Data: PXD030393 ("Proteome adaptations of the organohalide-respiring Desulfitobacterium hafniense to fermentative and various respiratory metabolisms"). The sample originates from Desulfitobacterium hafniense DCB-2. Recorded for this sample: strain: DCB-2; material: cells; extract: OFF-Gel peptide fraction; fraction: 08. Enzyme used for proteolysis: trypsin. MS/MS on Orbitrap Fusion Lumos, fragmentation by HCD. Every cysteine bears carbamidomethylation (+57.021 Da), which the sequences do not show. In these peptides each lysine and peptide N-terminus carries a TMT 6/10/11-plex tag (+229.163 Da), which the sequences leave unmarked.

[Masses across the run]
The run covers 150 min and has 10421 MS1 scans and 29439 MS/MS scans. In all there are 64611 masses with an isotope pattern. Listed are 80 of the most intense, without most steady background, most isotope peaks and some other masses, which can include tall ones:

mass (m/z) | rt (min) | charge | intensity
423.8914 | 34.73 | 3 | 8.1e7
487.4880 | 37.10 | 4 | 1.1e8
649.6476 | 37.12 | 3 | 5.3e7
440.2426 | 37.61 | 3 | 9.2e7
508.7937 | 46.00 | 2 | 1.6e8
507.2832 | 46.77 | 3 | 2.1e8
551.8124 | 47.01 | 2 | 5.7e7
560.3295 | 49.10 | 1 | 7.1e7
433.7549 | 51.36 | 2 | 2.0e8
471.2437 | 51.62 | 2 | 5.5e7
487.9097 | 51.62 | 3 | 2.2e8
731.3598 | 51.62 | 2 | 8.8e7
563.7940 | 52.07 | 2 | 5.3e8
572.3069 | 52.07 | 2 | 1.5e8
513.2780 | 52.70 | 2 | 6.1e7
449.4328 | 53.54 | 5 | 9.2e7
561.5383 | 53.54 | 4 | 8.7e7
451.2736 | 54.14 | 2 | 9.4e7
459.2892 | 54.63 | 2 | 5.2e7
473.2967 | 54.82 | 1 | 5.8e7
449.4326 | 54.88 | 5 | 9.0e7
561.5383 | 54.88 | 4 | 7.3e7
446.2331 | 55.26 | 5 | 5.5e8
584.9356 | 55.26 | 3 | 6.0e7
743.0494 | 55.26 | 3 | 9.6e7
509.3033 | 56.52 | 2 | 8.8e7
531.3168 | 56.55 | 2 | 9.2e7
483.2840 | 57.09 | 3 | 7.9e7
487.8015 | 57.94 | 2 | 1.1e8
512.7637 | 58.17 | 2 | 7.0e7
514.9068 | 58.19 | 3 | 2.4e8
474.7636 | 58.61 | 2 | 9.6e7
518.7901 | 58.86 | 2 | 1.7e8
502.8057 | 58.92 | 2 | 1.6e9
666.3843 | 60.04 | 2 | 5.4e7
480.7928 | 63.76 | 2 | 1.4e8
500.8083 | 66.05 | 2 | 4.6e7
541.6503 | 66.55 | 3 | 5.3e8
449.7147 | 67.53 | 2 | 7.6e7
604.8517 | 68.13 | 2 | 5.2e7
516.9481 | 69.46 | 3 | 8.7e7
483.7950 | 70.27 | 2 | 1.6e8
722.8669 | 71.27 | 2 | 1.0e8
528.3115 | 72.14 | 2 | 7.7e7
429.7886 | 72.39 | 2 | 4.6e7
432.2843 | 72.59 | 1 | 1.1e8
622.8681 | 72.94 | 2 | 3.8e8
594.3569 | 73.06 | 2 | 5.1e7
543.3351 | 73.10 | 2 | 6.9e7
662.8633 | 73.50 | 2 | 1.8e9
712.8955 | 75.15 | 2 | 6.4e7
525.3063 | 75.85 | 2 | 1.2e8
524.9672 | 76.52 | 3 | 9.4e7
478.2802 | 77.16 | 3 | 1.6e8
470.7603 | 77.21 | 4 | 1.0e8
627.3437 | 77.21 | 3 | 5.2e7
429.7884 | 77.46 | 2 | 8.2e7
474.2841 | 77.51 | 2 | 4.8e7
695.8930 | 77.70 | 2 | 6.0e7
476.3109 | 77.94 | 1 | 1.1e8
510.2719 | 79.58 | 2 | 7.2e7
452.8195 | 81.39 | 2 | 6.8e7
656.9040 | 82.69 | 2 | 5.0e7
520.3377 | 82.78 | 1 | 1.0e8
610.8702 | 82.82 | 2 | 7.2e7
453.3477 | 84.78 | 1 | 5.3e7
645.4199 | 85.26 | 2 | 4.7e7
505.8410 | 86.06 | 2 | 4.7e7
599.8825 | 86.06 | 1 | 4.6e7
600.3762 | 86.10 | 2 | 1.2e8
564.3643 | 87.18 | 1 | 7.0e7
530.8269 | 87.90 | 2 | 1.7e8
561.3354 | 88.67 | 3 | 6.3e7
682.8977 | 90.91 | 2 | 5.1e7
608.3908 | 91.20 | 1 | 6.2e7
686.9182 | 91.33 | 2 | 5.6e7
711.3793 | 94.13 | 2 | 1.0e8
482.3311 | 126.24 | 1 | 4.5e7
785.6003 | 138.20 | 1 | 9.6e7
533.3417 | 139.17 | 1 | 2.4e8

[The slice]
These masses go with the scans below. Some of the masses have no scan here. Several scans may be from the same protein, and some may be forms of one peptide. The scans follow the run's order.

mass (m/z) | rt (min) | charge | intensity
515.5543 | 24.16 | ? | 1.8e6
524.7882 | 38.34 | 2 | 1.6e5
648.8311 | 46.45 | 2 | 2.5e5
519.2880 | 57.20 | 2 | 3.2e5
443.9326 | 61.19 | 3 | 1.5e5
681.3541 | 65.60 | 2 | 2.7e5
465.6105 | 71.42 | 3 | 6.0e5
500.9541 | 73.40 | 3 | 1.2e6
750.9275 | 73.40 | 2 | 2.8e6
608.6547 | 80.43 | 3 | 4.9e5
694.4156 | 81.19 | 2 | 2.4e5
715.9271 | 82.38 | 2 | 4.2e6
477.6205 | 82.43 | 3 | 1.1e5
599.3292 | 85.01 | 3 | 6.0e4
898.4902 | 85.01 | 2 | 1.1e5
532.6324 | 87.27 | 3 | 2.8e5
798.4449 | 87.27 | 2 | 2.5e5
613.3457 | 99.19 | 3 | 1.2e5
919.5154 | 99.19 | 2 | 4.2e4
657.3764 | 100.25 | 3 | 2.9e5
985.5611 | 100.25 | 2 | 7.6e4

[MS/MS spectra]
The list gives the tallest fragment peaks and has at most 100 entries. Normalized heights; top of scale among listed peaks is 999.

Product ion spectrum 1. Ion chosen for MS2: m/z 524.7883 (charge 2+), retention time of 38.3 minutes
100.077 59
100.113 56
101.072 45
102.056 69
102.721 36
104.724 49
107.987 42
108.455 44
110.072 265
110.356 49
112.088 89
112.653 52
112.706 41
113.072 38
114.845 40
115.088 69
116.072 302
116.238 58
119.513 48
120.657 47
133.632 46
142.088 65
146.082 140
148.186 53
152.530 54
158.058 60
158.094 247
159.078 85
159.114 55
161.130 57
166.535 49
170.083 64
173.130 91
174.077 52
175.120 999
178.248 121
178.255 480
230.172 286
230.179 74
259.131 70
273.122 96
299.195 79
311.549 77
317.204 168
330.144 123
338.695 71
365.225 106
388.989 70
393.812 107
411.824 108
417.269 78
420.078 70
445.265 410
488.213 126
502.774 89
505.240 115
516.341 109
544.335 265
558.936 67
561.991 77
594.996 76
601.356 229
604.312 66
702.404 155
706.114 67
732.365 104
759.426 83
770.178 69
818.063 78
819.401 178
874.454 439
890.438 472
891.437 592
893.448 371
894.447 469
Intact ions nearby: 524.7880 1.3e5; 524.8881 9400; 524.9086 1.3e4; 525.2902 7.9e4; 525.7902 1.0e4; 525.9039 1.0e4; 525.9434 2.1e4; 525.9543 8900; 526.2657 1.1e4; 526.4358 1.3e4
Possible identities: {"SQVGTGDR": 0.99}
Source protein: Peptide chain release factor 1 (prfA, B8FZ76)
Assigned peaks:
ion	m/z
imm(Q)	101.072
imm(R-NH3)	112.088
y1-NH3	158.094
y1	175.120
whole tag	230.172
y2-NH3	273.122
b1	317.204
y3-NH3	330.144
a2	417.269
b2	445.265
y5-NH3	488.213
y5	505.240
a3	516.341
b3	544.335
b4	601.356
y6	604.312
b5	702.404
y7	732.365
b6	759.426
b7	874.454

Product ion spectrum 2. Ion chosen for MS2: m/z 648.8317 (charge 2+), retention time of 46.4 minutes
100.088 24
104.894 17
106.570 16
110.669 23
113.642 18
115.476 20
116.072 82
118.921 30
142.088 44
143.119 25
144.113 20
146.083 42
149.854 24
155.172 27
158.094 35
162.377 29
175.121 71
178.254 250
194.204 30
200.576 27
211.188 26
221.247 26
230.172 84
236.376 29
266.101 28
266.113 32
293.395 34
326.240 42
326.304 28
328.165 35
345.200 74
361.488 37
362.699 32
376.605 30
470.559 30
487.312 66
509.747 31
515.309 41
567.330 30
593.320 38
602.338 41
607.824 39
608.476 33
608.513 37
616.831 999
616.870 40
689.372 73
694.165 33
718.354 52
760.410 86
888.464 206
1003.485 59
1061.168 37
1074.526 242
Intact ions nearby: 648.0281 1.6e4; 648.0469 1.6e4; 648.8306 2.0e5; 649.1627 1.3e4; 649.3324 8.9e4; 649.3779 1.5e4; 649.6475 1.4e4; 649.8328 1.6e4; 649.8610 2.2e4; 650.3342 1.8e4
Possible identities: {"DGISSAQSM[Oxidation]R": 0.99}
Source protein: Reductive dehalogenase (Dhaf_0713, B8FVZ1)
Assigned peaks:
ion	m/z
y1-NH3	158.094
y1	175.121
whole tag	230.172
b1	345.200
a3	487.312
b3	515.309
b4	602.338
precursor-CH4SO²⁺	616.831
b5	689.372
y7-CH4SO	718.354
b6	760.410
b7	888.464

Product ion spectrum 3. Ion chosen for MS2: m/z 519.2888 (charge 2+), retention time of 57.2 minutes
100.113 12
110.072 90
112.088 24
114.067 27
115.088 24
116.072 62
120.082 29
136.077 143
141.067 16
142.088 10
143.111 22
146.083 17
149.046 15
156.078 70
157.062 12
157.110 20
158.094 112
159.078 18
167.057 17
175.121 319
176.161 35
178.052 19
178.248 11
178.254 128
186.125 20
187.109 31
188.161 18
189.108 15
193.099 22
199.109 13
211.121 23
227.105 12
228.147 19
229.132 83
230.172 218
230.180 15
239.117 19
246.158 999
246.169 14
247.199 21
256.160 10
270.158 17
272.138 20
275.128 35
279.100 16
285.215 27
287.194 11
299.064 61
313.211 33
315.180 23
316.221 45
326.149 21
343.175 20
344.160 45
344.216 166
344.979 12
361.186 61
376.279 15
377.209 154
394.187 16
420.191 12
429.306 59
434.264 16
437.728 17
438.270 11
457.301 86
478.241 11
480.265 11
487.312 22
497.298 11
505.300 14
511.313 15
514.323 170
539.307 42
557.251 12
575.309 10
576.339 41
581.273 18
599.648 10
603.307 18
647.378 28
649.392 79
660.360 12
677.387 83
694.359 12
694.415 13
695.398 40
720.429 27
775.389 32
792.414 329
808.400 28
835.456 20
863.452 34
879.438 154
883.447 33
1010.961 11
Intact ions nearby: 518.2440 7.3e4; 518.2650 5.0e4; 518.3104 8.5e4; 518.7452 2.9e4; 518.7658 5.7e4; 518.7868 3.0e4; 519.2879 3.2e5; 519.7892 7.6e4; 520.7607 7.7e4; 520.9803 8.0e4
Possible identities: {"NLGYN[Deamidated]AR": 0.99}
Source protein: Reductive dehalogenase (Dhaf_0713, B8FVZ1)
Assigned peaks:
ion	m/z
imm(R-NH3)	112.088
imm(Y)	136.077
y1-H2O	157.110
y1-NH3	158.094
y1	175.121
y2-H2O	228.147
y2-NH3	229.132
whole tag	230.172
y2	246.158
int(YN[Deamidated])	279.100
a1	316.221
y3-H2O	343.175
y3-NH3	344.160
b1	344.216
y3	361.186
a2	429.306
b2	457.301
b3-NH3	497.298
b3	514.323
y5	581.273
a4	649.392
b4-NH3	660.360
b4	677.387
y6	694.359
b5-NH3	775.389
b5	792.414
a6	835.456
b6	863.452

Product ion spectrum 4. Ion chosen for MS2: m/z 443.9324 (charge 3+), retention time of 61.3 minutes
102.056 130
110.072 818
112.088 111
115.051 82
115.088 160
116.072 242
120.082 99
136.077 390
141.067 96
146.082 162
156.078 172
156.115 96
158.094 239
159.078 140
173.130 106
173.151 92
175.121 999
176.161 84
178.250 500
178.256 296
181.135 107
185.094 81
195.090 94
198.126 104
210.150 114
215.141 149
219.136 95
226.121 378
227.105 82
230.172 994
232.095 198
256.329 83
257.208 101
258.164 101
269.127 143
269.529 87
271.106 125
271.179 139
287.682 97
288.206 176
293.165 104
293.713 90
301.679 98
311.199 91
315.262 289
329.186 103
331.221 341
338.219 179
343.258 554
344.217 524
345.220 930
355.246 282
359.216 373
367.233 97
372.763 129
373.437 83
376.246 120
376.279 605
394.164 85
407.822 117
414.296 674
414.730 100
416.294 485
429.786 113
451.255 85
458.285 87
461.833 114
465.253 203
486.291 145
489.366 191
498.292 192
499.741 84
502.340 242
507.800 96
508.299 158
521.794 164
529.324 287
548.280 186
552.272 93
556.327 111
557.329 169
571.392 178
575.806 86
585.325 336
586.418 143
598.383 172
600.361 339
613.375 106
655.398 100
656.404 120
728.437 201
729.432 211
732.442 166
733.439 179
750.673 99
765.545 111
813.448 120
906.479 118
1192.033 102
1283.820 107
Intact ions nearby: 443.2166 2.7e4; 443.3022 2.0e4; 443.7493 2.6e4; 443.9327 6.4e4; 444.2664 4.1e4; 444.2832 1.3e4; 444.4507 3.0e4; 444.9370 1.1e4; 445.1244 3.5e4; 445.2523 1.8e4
Possible identities: {"ERSPETLLR": 0.90}
Source protein: Radical SAM domain protein (Dhaf_4341, B8FUS6)
Assigned peaks:
ion	m/z
imm(E)	102.056
imm(R-NH3)	112.088
y1-NH3	158.094
y1	175.121
whole tag	230.172
b2²⁺	258.164
y2-NH3	271.179
y2	288.206
b3-NH3²⁺	293.165
b3²⁺	301.679
a1	331.221
b1	359.216
b5²⁺	414.730
b6²⁺	465.253
y8²⁺	486.291
b2-NH3	498.292
y4	502.340
b7²⁺	521.794
b3-NH3	585.325
y5-H2O	613.375
y6	728.437

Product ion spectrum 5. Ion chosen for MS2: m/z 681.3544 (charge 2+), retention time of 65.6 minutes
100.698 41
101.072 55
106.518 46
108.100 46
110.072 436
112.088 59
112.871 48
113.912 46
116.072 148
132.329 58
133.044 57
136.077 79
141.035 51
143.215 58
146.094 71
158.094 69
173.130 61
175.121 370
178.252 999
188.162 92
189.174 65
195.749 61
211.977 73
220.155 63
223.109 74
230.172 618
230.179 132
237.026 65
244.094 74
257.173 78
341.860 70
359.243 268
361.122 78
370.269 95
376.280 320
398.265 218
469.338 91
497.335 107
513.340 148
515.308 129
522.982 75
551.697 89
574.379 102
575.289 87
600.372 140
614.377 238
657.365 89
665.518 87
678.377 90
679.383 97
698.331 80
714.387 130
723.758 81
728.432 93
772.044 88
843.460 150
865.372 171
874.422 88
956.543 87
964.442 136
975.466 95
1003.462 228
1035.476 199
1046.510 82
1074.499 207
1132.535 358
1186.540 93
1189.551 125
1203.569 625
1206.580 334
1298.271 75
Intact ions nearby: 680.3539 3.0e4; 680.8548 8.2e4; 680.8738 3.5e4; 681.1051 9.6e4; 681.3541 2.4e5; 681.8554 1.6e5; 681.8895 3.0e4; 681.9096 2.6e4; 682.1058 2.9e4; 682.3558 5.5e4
Possible identities: {"PAVCGCEALR": 0.99}
Source protein: Pyruvate, phosphate dikinase (Dhaf_4251, B8FUI7)
Assigned peaks:
ion	m/z
imm(R-NH3)	112.088
imm(C(cam))	133.044
y1-NH3	158.094
y1	175.121
whole tag	230.172
y3	359.243
int(CEA)	361.122
a2	370.269
b2	398.265
a3	469.338
b3	497.335
b4	657.365
b5	714.387
y7	865.372
b6	874.422
y8	964.442
a7	975.466
b7	1003.462
y9	1035.476
a8	1046.510
b8	1074.499

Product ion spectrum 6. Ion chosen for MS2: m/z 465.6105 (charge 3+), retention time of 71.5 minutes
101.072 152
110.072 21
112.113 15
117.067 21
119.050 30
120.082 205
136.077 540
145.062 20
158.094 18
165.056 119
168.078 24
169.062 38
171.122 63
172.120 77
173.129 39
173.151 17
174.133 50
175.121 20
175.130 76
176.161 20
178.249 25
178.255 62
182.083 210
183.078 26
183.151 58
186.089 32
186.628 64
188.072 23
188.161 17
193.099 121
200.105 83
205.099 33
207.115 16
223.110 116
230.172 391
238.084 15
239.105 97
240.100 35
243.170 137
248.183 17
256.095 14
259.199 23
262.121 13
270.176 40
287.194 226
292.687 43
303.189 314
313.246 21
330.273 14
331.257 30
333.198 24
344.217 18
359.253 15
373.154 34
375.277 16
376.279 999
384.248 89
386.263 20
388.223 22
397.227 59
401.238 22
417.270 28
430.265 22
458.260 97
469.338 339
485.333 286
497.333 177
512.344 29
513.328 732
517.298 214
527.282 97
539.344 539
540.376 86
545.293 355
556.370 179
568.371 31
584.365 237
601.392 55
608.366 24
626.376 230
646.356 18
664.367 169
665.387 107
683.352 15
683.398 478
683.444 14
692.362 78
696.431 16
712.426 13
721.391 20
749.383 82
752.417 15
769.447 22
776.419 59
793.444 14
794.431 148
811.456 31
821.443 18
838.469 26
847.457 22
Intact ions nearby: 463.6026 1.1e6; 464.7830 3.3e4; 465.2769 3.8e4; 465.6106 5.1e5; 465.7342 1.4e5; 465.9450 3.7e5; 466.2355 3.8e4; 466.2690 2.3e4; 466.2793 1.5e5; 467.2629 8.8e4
Possible identities: {"GP[Oxidation]IAQGSYK": 0.45, "anything else": 0.55}
Source protein: Major membrane immunogen, membrane-anchored lipoprotein (Dhaf_1503, B8FP30), if the peptide is right
Assigned peaks:
ion	m/z
imm(Q)	101.072
int(GS-CO)	117.067
imm(Y)	136.077
int(GS)	145.062
int(QG-CO)	158.094
int(QG)	186.089
int(AQ)	200.105
whole tag	230.172
a1	259.199
y2²⁺	270.176
b1	287.194
y4-H2O²⁺	333.198
y1-NH3	359.253
y1	376.279
y5-H2O²⁺	397.227
a3	485.333
b3	513.328
y2	539.344
a4	556.370
b4	584.365
y3-H2O	608.366
y3	626.376
y4-H2O	665.387
y4	683.398
b5	712.426
b6-NH3	752.417
b6	769.447
y5-H2O	793.444
y5-NH3	794.431
y5	811.456
b7-H2O	838.469

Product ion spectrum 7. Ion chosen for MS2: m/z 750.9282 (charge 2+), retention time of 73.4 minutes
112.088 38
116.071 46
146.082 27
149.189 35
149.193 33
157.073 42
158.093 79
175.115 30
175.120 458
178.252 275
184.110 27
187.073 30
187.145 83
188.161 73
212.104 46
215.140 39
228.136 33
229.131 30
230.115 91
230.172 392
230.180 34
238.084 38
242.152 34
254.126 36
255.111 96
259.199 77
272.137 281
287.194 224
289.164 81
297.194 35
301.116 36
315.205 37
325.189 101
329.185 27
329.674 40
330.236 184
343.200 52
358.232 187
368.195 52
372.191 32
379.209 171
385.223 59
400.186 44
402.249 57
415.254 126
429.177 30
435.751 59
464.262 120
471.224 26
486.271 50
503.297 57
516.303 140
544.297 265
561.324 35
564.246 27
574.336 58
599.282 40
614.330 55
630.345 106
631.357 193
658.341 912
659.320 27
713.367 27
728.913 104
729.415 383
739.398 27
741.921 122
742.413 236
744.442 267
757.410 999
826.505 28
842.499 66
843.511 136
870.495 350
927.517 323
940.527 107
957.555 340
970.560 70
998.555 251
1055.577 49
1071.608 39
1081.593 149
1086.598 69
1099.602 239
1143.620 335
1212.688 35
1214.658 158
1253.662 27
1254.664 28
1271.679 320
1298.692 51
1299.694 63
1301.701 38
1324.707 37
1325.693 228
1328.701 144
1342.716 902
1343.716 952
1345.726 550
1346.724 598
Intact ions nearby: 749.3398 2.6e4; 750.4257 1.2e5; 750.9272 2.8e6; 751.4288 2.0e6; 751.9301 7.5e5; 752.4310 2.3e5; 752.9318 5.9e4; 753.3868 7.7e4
Possible identities: {"GAGENVIGATINR": 0.99}
Source protein: Copper-exporting P-type ATPase (Dhaf_3727, B8FRI3)
Assigned peaks:
ion	m/z
imm(R-NH3)	112.088
y1-NH3	158.093
y1	175.120
int(GE)	187.073
int(TI-CO)	187.145
int(GAT-H2O)	212.104
int(TI)	215.140
int(IN)	228.136
int(GAT)	230.115
whole tag	230.172
int(IGA)	242.152
a1	259.199
y2-NH3	272.137
b1	287.194
y2	289.164
int(GEN)	301.116
int(TIN)	329.185
a2	330.236
int(IGAT)	343.200
b2	358.232
y3-NH3	385.223
int(GENV)	400.186
y3	402.249
b3	415.254
y4-NH3	486.271
y4	503.297
a4	516.303
b4	544.297
y5	574.336
y6-NH3	614.330
a5	630.345
y6	631.357
b5	658.341
a6	729.415
b6-H2O	739.398
precursor-H2O²⁺	741.921
precursor-NH3²⁺	742.413
y7	744.442
b6	757.410
a7	842.499
y8	843.511
b7	870.495
b8	927.517
y9-NH3	940.527
y9	957.555
a9	970.560
b9	998.555
a10	1071.608
b10-H2O	1081.593
y10	1086.598
b10	1099.602
y11	1143.620
b11	1212.688
y12	1214.658

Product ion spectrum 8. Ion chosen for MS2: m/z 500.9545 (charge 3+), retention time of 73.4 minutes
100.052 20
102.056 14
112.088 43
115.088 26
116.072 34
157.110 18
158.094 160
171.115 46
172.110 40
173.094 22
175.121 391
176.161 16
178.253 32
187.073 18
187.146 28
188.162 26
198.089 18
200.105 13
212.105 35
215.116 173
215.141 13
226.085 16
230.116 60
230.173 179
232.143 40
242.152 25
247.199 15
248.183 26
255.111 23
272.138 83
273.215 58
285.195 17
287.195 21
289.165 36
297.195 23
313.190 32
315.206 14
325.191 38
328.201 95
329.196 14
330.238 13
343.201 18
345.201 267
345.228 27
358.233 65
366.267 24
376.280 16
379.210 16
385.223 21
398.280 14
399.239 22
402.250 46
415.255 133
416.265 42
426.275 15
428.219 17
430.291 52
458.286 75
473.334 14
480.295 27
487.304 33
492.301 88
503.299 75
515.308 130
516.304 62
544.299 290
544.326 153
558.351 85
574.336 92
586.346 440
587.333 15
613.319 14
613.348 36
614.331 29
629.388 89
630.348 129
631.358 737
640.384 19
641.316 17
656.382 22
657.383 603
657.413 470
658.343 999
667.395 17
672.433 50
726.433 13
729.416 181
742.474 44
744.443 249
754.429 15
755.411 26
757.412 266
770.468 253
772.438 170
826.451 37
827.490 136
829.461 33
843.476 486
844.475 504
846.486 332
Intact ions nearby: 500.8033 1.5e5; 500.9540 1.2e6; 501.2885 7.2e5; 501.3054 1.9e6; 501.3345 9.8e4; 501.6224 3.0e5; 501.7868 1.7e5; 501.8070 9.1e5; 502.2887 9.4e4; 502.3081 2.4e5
The same neutral mass as scan 7, in a different charge state and at about the same time. Recurring here: that scan's b6, y1, y2, y3, y4, y5, y6 and y7.
Possible identities: {"GAGENVIGATINR": 0.99}
Source protein: Copper-exporting P-type ATPase (Dhaf_3727, B8FRI3)
Assigned peaks:
ion	m/z
imm(E)	102.056
imm(R-NH3)	112.088
y1-H2O	157.110
y1-NH3	158.094
y1	175.121
int(GAT-H2O)	212.105
int(GAT)	230.116
whole tag	230.173
int(IGA)	242.152
y2-NH3	272.138
b1	287.195
y2	289.165
a2	330.238
int(IGAT)	343.201
b2	358.233
y3-NH3	385.223
y3	402.250
b3	415.255
y4	503.299
a4	516.304
b4	544.299
y5	574.336
y6-H2O	613.348
y6-NH3	614.331
a5	630.348
y6	631.358
b5-NH3	641.316
b5	658.343
y7-H2O	726.433
a6	729.416
y7	744.443
b6	757.412

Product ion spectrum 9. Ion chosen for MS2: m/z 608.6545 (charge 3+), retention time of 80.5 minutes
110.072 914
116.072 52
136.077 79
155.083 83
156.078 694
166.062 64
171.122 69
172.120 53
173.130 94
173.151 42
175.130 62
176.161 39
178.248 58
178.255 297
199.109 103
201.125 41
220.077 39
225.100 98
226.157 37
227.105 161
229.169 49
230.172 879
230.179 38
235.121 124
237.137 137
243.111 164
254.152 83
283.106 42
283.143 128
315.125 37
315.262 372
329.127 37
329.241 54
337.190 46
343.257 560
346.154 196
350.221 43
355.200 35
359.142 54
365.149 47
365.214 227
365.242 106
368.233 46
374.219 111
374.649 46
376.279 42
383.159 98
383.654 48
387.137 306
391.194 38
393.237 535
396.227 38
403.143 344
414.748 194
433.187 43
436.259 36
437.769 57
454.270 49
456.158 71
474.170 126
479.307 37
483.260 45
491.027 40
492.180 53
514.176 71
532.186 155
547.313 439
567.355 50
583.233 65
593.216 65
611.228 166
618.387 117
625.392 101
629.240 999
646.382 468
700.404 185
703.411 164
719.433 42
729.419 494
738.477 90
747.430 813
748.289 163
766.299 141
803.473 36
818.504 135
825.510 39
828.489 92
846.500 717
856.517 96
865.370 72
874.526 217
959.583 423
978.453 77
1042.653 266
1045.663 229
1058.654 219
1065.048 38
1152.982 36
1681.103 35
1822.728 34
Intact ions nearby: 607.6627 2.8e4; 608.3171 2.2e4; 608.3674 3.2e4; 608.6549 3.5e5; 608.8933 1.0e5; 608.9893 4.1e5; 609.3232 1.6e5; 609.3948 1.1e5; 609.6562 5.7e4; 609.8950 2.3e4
Possible identities: {"YPGVTVIVHPECSH": 0.99}
Source protein: Quinolinate synthase (nadA, B8FY93)
Assigned peaks:
ion	m/z
imm(H)	110.072
imm(Y)	136.077
int(PG)	155.083
y1	156.078
int(VT-CO)	173.130
int(PE-CO)	199.109
int(VT)	201.125
y2-H2O	225.100
int(PE)	227.105
whole tag	230.172
int(HP)	235.121
int(VH)	237.137
y2	243.111
int(PGV)	254.152
y5²⁺	315.125
int(IVH)	350.221
int(PGVT)	355.200
a1	365.242
y6-H2O²⁺	374.649
y6²⁺	383.654
int(PEC)	387.137
b1	393.237
y3	403.143
y7²⁺	433.187
int(PGVTV)	454.270
int(PECS)	474.170
y4-H2O	514.176
y4	532.186
b3	547.313
int(PGVTVI)	567.355
y5-H2O	611.228
a4	618.387
y5	629.240
b4	646.382
a5	719.433
b5-H2O	729.419
b5	747.430
y6-H2O	748.289
y6	766.299
a6	818.504
b6-H2O	828.489
b6	846.500
y7	865.370
b7	959.583
y8	978.453
b8	1058.654

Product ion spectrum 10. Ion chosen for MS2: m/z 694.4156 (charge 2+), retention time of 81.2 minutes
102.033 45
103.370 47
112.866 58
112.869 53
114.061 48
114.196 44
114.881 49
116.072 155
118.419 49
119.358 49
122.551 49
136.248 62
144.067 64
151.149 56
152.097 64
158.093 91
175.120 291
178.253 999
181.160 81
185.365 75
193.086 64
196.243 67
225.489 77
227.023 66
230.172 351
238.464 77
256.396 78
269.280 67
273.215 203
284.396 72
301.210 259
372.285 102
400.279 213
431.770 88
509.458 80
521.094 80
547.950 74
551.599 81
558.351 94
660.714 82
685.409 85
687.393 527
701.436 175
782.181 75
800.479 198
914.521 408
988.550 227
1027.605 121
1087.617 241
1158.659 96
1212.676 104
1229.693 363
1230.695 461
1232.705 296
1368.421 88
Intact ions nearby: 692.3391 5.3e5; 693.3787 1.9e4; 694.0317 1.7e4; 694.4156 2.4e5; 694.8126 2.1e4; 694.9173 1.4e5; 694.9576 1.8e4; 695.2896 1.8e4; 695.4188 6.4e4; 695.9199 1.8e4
Possible identities: {"AVGTEINLVSR": 0.99}
Source protein: Quinolinate synthase (nadA, B8FY93)
Assigned peaks:
ion	m/z
y1-NH3	158.093
y1	175.120
whole tag	230.172
a1	273.215
b1	301.210
a2	372.285
b2	400.279
b4	558.351
precursor-H2O²⁺	685.409
b5	687.393
y6	701.436
b6	800.479
b7	914.521
y9	988.550
b8	1027.605
y10	1087.617

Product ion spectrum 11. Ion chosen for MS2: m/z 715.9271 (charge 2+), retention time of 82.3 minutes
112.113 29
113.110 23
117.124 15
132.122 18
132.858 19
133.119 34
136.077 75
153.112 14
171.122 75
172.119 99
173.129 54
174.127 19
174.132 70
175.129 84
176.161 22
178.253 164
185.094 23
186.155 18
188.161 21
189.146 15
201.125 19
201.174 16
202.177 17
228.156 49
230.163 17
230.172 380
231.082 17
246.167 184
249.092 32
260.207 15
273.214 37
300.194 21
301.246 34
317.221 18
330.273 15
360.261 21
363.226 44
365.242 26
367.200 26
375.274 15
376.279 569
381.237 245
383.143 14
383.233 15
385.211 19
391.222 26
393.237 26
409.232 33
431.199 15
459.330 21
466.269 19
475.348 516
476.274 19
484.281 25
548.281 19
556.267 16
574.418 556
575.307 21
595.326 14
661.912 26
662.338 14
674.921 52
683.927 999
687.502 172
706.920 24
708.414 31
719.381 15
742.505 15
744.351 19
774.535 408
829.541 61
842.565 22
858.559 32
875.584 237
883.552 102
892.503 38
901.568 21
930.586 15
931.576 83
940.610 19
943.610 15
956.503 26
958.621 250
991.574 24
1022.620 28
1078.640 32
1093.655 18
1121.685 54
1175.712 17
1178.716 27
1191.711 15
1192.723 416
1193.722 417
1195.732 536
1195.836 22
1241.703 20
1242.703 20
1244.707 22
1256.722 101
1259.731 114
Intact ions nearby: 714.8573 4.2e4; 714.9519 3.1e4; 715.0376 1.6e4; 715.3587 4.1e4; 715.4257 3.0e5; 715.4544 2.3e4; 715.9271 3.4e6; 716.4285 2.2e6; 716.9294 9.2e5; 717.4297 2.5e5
Possible identities: {"YM[Dioxidation]TSIVVK": 0.90}
Source protein: Major membrane immunogen, membrane-anchored lipoprotein (Dhaf_1503, B8FP30)
Assigned peaks:
ion	m/z
imm(Y)	136.077
whole tag	230.172
int(SIV)	300.194
a1	365.242
y1	376.279
b1	393.237
y2	475.348
b2	556.267
y3	574.418
y4	687.502
precursor-H2O²⁺	706.920
b4	744.351
y5	774.535
y6-NH3	858.559
y6	875.584
b6	956.503

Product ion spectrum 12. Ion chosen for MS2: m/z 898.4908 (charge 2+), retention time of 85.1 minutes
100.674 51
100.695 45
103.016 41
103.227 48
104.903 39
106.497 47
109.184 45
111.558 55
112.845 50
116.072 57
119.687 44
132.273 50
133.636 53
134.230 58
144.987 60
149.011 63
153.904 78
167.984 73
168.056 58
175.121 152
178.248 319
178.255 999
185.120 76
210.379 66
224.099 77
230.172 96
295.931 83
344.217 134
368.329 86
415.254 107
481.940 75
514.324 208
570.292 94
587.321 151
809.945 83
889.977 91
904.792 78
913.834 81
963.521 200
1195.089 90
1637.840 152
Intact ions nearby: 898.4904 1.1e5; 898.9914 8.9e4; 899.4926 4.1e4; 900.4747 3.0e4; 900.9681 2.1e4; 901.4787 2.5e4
Possible identities: {"NAVQSAYFVPESVR": 0.90}
Source protein: Uncharacterized protein (Dhaf_0561, B8FUY2)
Assigned peaks:
ion	m/z
y1	175.121
whole tag	230.172
b1	344.217
b2	415.254
b3	514.324
y5-NH3	570.292
y5	587.321
precursor-NH3²⁺	889.977
b7	963.521

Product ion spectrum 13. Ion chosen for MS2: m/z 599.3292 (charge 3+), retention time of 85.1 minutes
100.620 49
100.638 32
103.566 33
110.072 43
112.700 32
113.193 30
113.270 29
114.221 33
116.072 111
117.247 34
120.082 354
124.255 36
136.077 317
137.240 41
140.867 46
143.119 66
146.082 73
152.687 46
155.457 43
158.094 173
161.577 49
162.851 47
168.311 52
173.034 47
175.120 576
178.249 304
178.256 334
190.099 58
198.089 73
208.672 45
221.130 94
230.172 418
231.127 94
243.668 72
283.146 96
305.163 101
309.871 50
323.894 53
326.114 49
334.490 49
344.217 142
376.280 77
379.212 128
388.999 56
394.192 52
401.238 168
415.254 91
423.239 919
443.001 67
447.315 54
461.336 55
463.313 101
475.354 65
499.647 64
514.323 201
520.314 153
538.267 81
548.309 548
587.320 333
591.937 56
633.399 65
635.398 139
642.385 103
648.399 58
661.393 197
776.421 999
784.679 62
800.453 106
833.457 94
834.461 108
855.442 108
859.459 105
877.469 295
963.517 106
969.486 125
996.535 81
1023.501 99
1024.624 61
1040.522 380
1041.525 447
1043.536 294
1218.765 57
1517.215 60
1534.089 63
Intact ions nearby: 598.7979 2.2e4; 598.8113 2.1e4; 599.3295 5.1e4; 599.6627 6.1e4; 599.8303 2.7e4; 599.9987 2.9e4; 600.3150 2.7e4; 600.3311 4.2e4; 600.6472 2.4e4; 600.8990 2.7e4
Same neutral mass as scan 12, in a different charge state and at about the same time. The peaks in common include scan 12's b1, b2, b3, b7, y1 and y5.
Possible identities: {"NAVQSAYFVPESVR": 0.99}
Source protein: Uncharacterized protein (Dhaf_0561, B8FUY2)
Assigned peaks:
ion	m/z
imm(F)	120.082
imm(Y)	136.077
y1-NH3	158.094
y1	175.120
whole tag	230.172
b1	344.217
b2	415.254
b3	514.323
y5	587.320
b4	642.385
b6	800.453
y7	833.457
b7	963.517

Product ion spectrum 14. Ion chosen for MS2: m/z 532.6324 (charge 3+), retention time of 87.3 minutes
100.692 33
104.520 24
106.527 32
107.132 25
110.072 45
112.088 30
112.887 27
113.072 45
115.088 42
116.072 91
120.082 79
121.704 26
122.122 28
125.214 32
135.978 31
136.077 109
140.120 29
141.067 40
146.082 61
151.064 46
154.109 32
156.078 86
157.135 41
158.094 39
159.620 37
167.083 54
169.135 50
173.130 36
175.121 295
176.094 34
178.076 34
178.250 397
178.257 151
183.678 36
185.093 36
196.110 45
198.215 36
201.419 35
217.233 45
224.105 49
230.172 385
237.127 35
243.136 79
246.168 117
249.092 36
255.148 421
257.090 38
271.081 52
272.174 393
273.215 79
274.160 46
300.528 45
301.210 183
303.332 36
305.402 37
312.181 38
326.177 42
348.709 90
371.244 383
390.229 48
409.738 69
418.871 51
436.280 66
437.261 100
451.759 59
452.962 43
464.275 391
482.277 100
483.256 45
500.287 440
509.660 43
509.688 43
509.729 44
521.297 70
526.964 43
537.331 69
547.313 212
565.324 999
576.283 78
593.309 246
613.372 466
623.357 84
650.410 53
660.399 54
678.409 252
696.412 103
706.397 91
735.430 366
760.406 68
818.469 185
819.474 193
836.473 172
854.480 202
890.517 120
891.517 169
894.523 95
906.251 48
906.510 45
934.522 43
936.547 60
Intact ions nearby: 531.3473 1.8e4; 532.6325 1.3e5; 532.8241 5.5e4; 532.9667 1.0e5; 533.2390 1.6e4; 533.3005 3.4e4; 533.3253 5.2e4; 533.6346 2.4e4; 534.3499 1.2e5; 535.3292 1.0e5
Possible identities: {"AYTIGTM[Oxidation]IEVPR": 0.99}
Source protein: Pyruvate, phosphate dikinase (Dhaf_4251, B8FUI7)
Assigned peaks:
ion	m/z
imm(R-NH3)	112.088
imm(Y)	136.077
y1-NH3	158.094
y1	175.121
whole tag	230.172
int(IE)	243.136
int(TM[Oxidation])	249.092
y2-NH3	255.148
y2	272.174
a1	273.215
b1	301.210
y3	371.244
a2	436.280
b2	464.275
y4-H2O	482.277
y4-NH3	483.256
y4	500.287
a3	537.331
b3-H2O	547.313
b3	565.324
y5	613.372
a4	650.410
b4-H2O	660.399
b4	678.409
y6-CH4SO	696.412
b5	735.430
y6	760.406
b6-H2O	818.469
b6-H2O 13C	819.474
b6	836.473
y8-CH4SO	854.480

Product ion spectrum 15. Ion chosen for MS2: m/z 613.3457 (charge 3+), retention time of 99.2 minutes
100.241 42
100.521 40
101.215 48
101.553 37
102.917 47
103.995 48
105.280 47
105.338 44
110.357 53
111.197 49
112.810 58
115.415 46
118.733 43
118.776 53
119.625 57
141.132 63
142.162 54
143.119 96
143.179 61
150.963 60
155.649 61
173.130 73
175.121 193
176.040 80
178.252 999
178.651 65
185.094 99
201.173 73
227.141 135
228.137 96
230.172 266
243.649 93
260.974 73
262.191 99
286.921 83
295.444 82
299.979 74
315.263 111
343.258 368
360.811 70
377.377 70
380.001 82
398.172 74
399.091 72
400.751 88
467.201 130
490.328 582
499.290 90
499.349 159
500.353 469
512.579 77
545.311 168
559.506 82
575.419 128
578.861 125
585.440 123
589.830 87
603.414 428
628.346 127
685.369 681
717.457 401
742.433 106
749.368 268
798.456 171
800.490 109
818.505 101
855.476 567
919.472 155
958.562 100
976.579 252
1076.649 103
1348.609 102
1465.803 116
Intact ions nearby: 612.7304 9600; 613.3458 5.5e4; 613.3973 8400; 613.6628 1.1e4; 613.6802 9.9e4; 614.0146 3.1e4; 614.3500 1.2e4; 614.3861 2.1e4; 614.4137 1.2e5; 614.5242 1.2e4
Possible identities: {"IFINTTGIGM[Oxidation]IQER": 0.99}
Source protein: Hydrogenase expression/formation protein HypE (Dhaf_3633, B8FQW3)
Assigned peaks:
ion	m/z
y1	175.121
int(GIG)	228.137
whole tag	230.172
a1	315.263
b1	343.258
b2	490.328
y4	545.311
a3	575.419
b3	603.414
y5-CH4SO	628.346
y6-CH4SO	685.369
b4	717.457
y6	749.368
y7-CH4SO	798.456
b5-H2O	800.490
b5	818.505
y8-CH4SO	855.476
y8	919.472
b7-H2O	958.562
b7	976.579

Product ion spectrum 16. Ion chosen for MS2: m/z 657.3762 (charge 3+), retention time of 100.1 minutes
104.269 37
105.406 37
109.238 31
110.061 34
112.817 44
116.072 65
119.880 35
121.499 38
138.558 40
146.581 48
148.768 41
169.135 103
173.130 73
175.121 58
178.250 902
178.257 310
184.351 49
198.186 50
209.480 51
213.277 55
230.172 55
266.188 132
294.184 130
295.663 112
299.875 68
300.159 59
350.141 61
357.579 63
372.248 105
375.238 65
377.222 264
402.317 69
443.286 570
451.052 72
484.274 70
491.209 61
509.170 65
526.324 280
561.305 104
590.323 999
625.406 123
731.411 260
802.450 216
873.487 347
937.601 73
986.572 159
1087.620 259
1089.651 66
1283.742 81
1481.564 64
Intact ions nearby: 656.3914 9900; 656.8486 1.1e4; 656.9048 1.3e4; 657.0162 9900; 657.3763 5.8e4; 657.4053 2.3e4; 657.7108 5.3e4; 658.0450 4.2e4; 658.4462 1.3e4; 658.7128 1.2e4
Possible identities: {"AAAM[Oxidation]PPVTIAAGLGELSR": 0.99}
Source protein: Reductive dehalogenase (Dhaf_0713, B8FVZ1)
Assigned peaks:
ion	m/z
y1	175.121
whole tag	230.172
int(PPV)	294.184
int(LGE)	300.159
b2	372.248
y3	375.238
b3	443.286
b4-CH4SO	526.324
y5	561.305
b4	590.323
y7	731.411
y8	802.450
y9	873.487
y10	986.572
y11	1087.620
y13	1283.742

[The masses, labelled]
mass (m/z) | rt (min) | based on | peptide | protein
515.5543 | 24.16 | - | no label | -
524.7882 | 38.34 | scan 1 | SQVGTGDR | prfA
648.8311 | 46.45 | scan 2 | DGISSAQSM[Oxidation]R | Reductive dehalogenase (B8FVZ1)
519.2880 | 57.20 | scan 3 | NLGYN[Deamidated]AR | Reductive dehalogenase (B8FVZ1)
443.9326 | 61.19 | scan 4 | ERSPETLLR | Radical SAM domain protein (B8FUS6)
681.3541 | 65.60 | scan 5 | PAVCGCEALR | Pyruvate, phosphate dikinase (B8FUI7)
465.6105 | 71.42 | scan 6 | GP[Oxidation]IAQGSYK (only a guess) | Major membrane immunogen, membrane-anchored lipoprotein (B8FP30), if the peptide is right
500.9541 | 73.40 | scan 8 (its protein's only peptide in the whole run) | GAGENVIGATINR | Copper-exporting P-type ATPase (B8FRI3) (rests on one peptide)
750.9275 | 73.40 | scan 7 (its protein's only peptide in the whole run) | GAGENVIGATINR | Copper-exporting P-type ATPase (B8FRI3) (rests on one peptide)
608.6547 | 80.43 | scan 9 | YPGVTVIVHPECSH | nadA
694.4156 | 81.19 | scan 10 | AVGTEINLVSR | nadA
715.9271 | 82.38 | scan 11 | YM[Dioxidation]TSIVVK | Major membrane immunogen, membrane-anchored lipoprotein (B8FP30)
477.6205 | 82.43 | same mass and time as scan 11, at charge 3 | YM[Dioxidation]TSIVVK | Major membrane immunogen, membrane-anchored lipoprotein (B8FP30)
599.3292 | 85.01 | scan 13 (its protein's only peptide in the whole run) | NAVQSAYFVPESVR | Uncharacterized protein (B8FUY2) (rests on one peptide)
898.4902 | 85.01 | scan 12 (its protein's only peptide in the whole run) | NAVQSAYFVPESVR | Uncharacterized protein (B8FUY2) (rests on one peptide)
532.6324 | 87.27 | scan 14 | AYTIGTM[Oxidation]IEVPR | Pyruvate, phosphate dikinase (B8FUI7)
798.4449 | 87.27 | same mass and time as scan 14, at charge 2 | AYTIGTM[Oxidation]IEVPR | Pyruvate, phosphate dikinase (B8FUI7)
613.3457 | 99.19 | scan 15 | IFINTTGIGM[Oxidation]IQER | Hydrogenase expression/formation protein HypE (B8FQW3)
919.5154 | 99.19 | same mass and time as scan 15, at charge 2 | IFINTTGIGM[Oxidation]IQER | Hydrogenase expression/formation protein HypE (B8FQW3)
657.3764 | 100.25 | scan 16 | AAAM[Oxidation]PPVTIAAGLGELSR | Reductive dehalogenase (B8FVZ1)
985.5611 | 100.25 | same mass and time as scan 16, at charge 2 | AAAM[Oxidation]PPVTIAAGLGELSR | Reductive dehalogenase (B8FVZ1)

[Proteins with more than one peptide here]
- Scans 2, 3 and 16: 3 peptides of Reductive dehalogenase (Dhaf_0713, B8FVZ1). These scans cover residues 243-252, 270-276 and 284-301 of its 458 residues.
- Scans 5 and 14: 2 peptides of Pyruvate, phosphate dikinase (Dhaf_4251, B8FUI7). These scans cover residues 464-473 and 742-753 of its 882 residues.
- Scans 9 and 10: 2 peptides of Quinolinate synthase (nadA, B8FY93). These scans cover residues 239-252 and 281-291 of its 360 residues.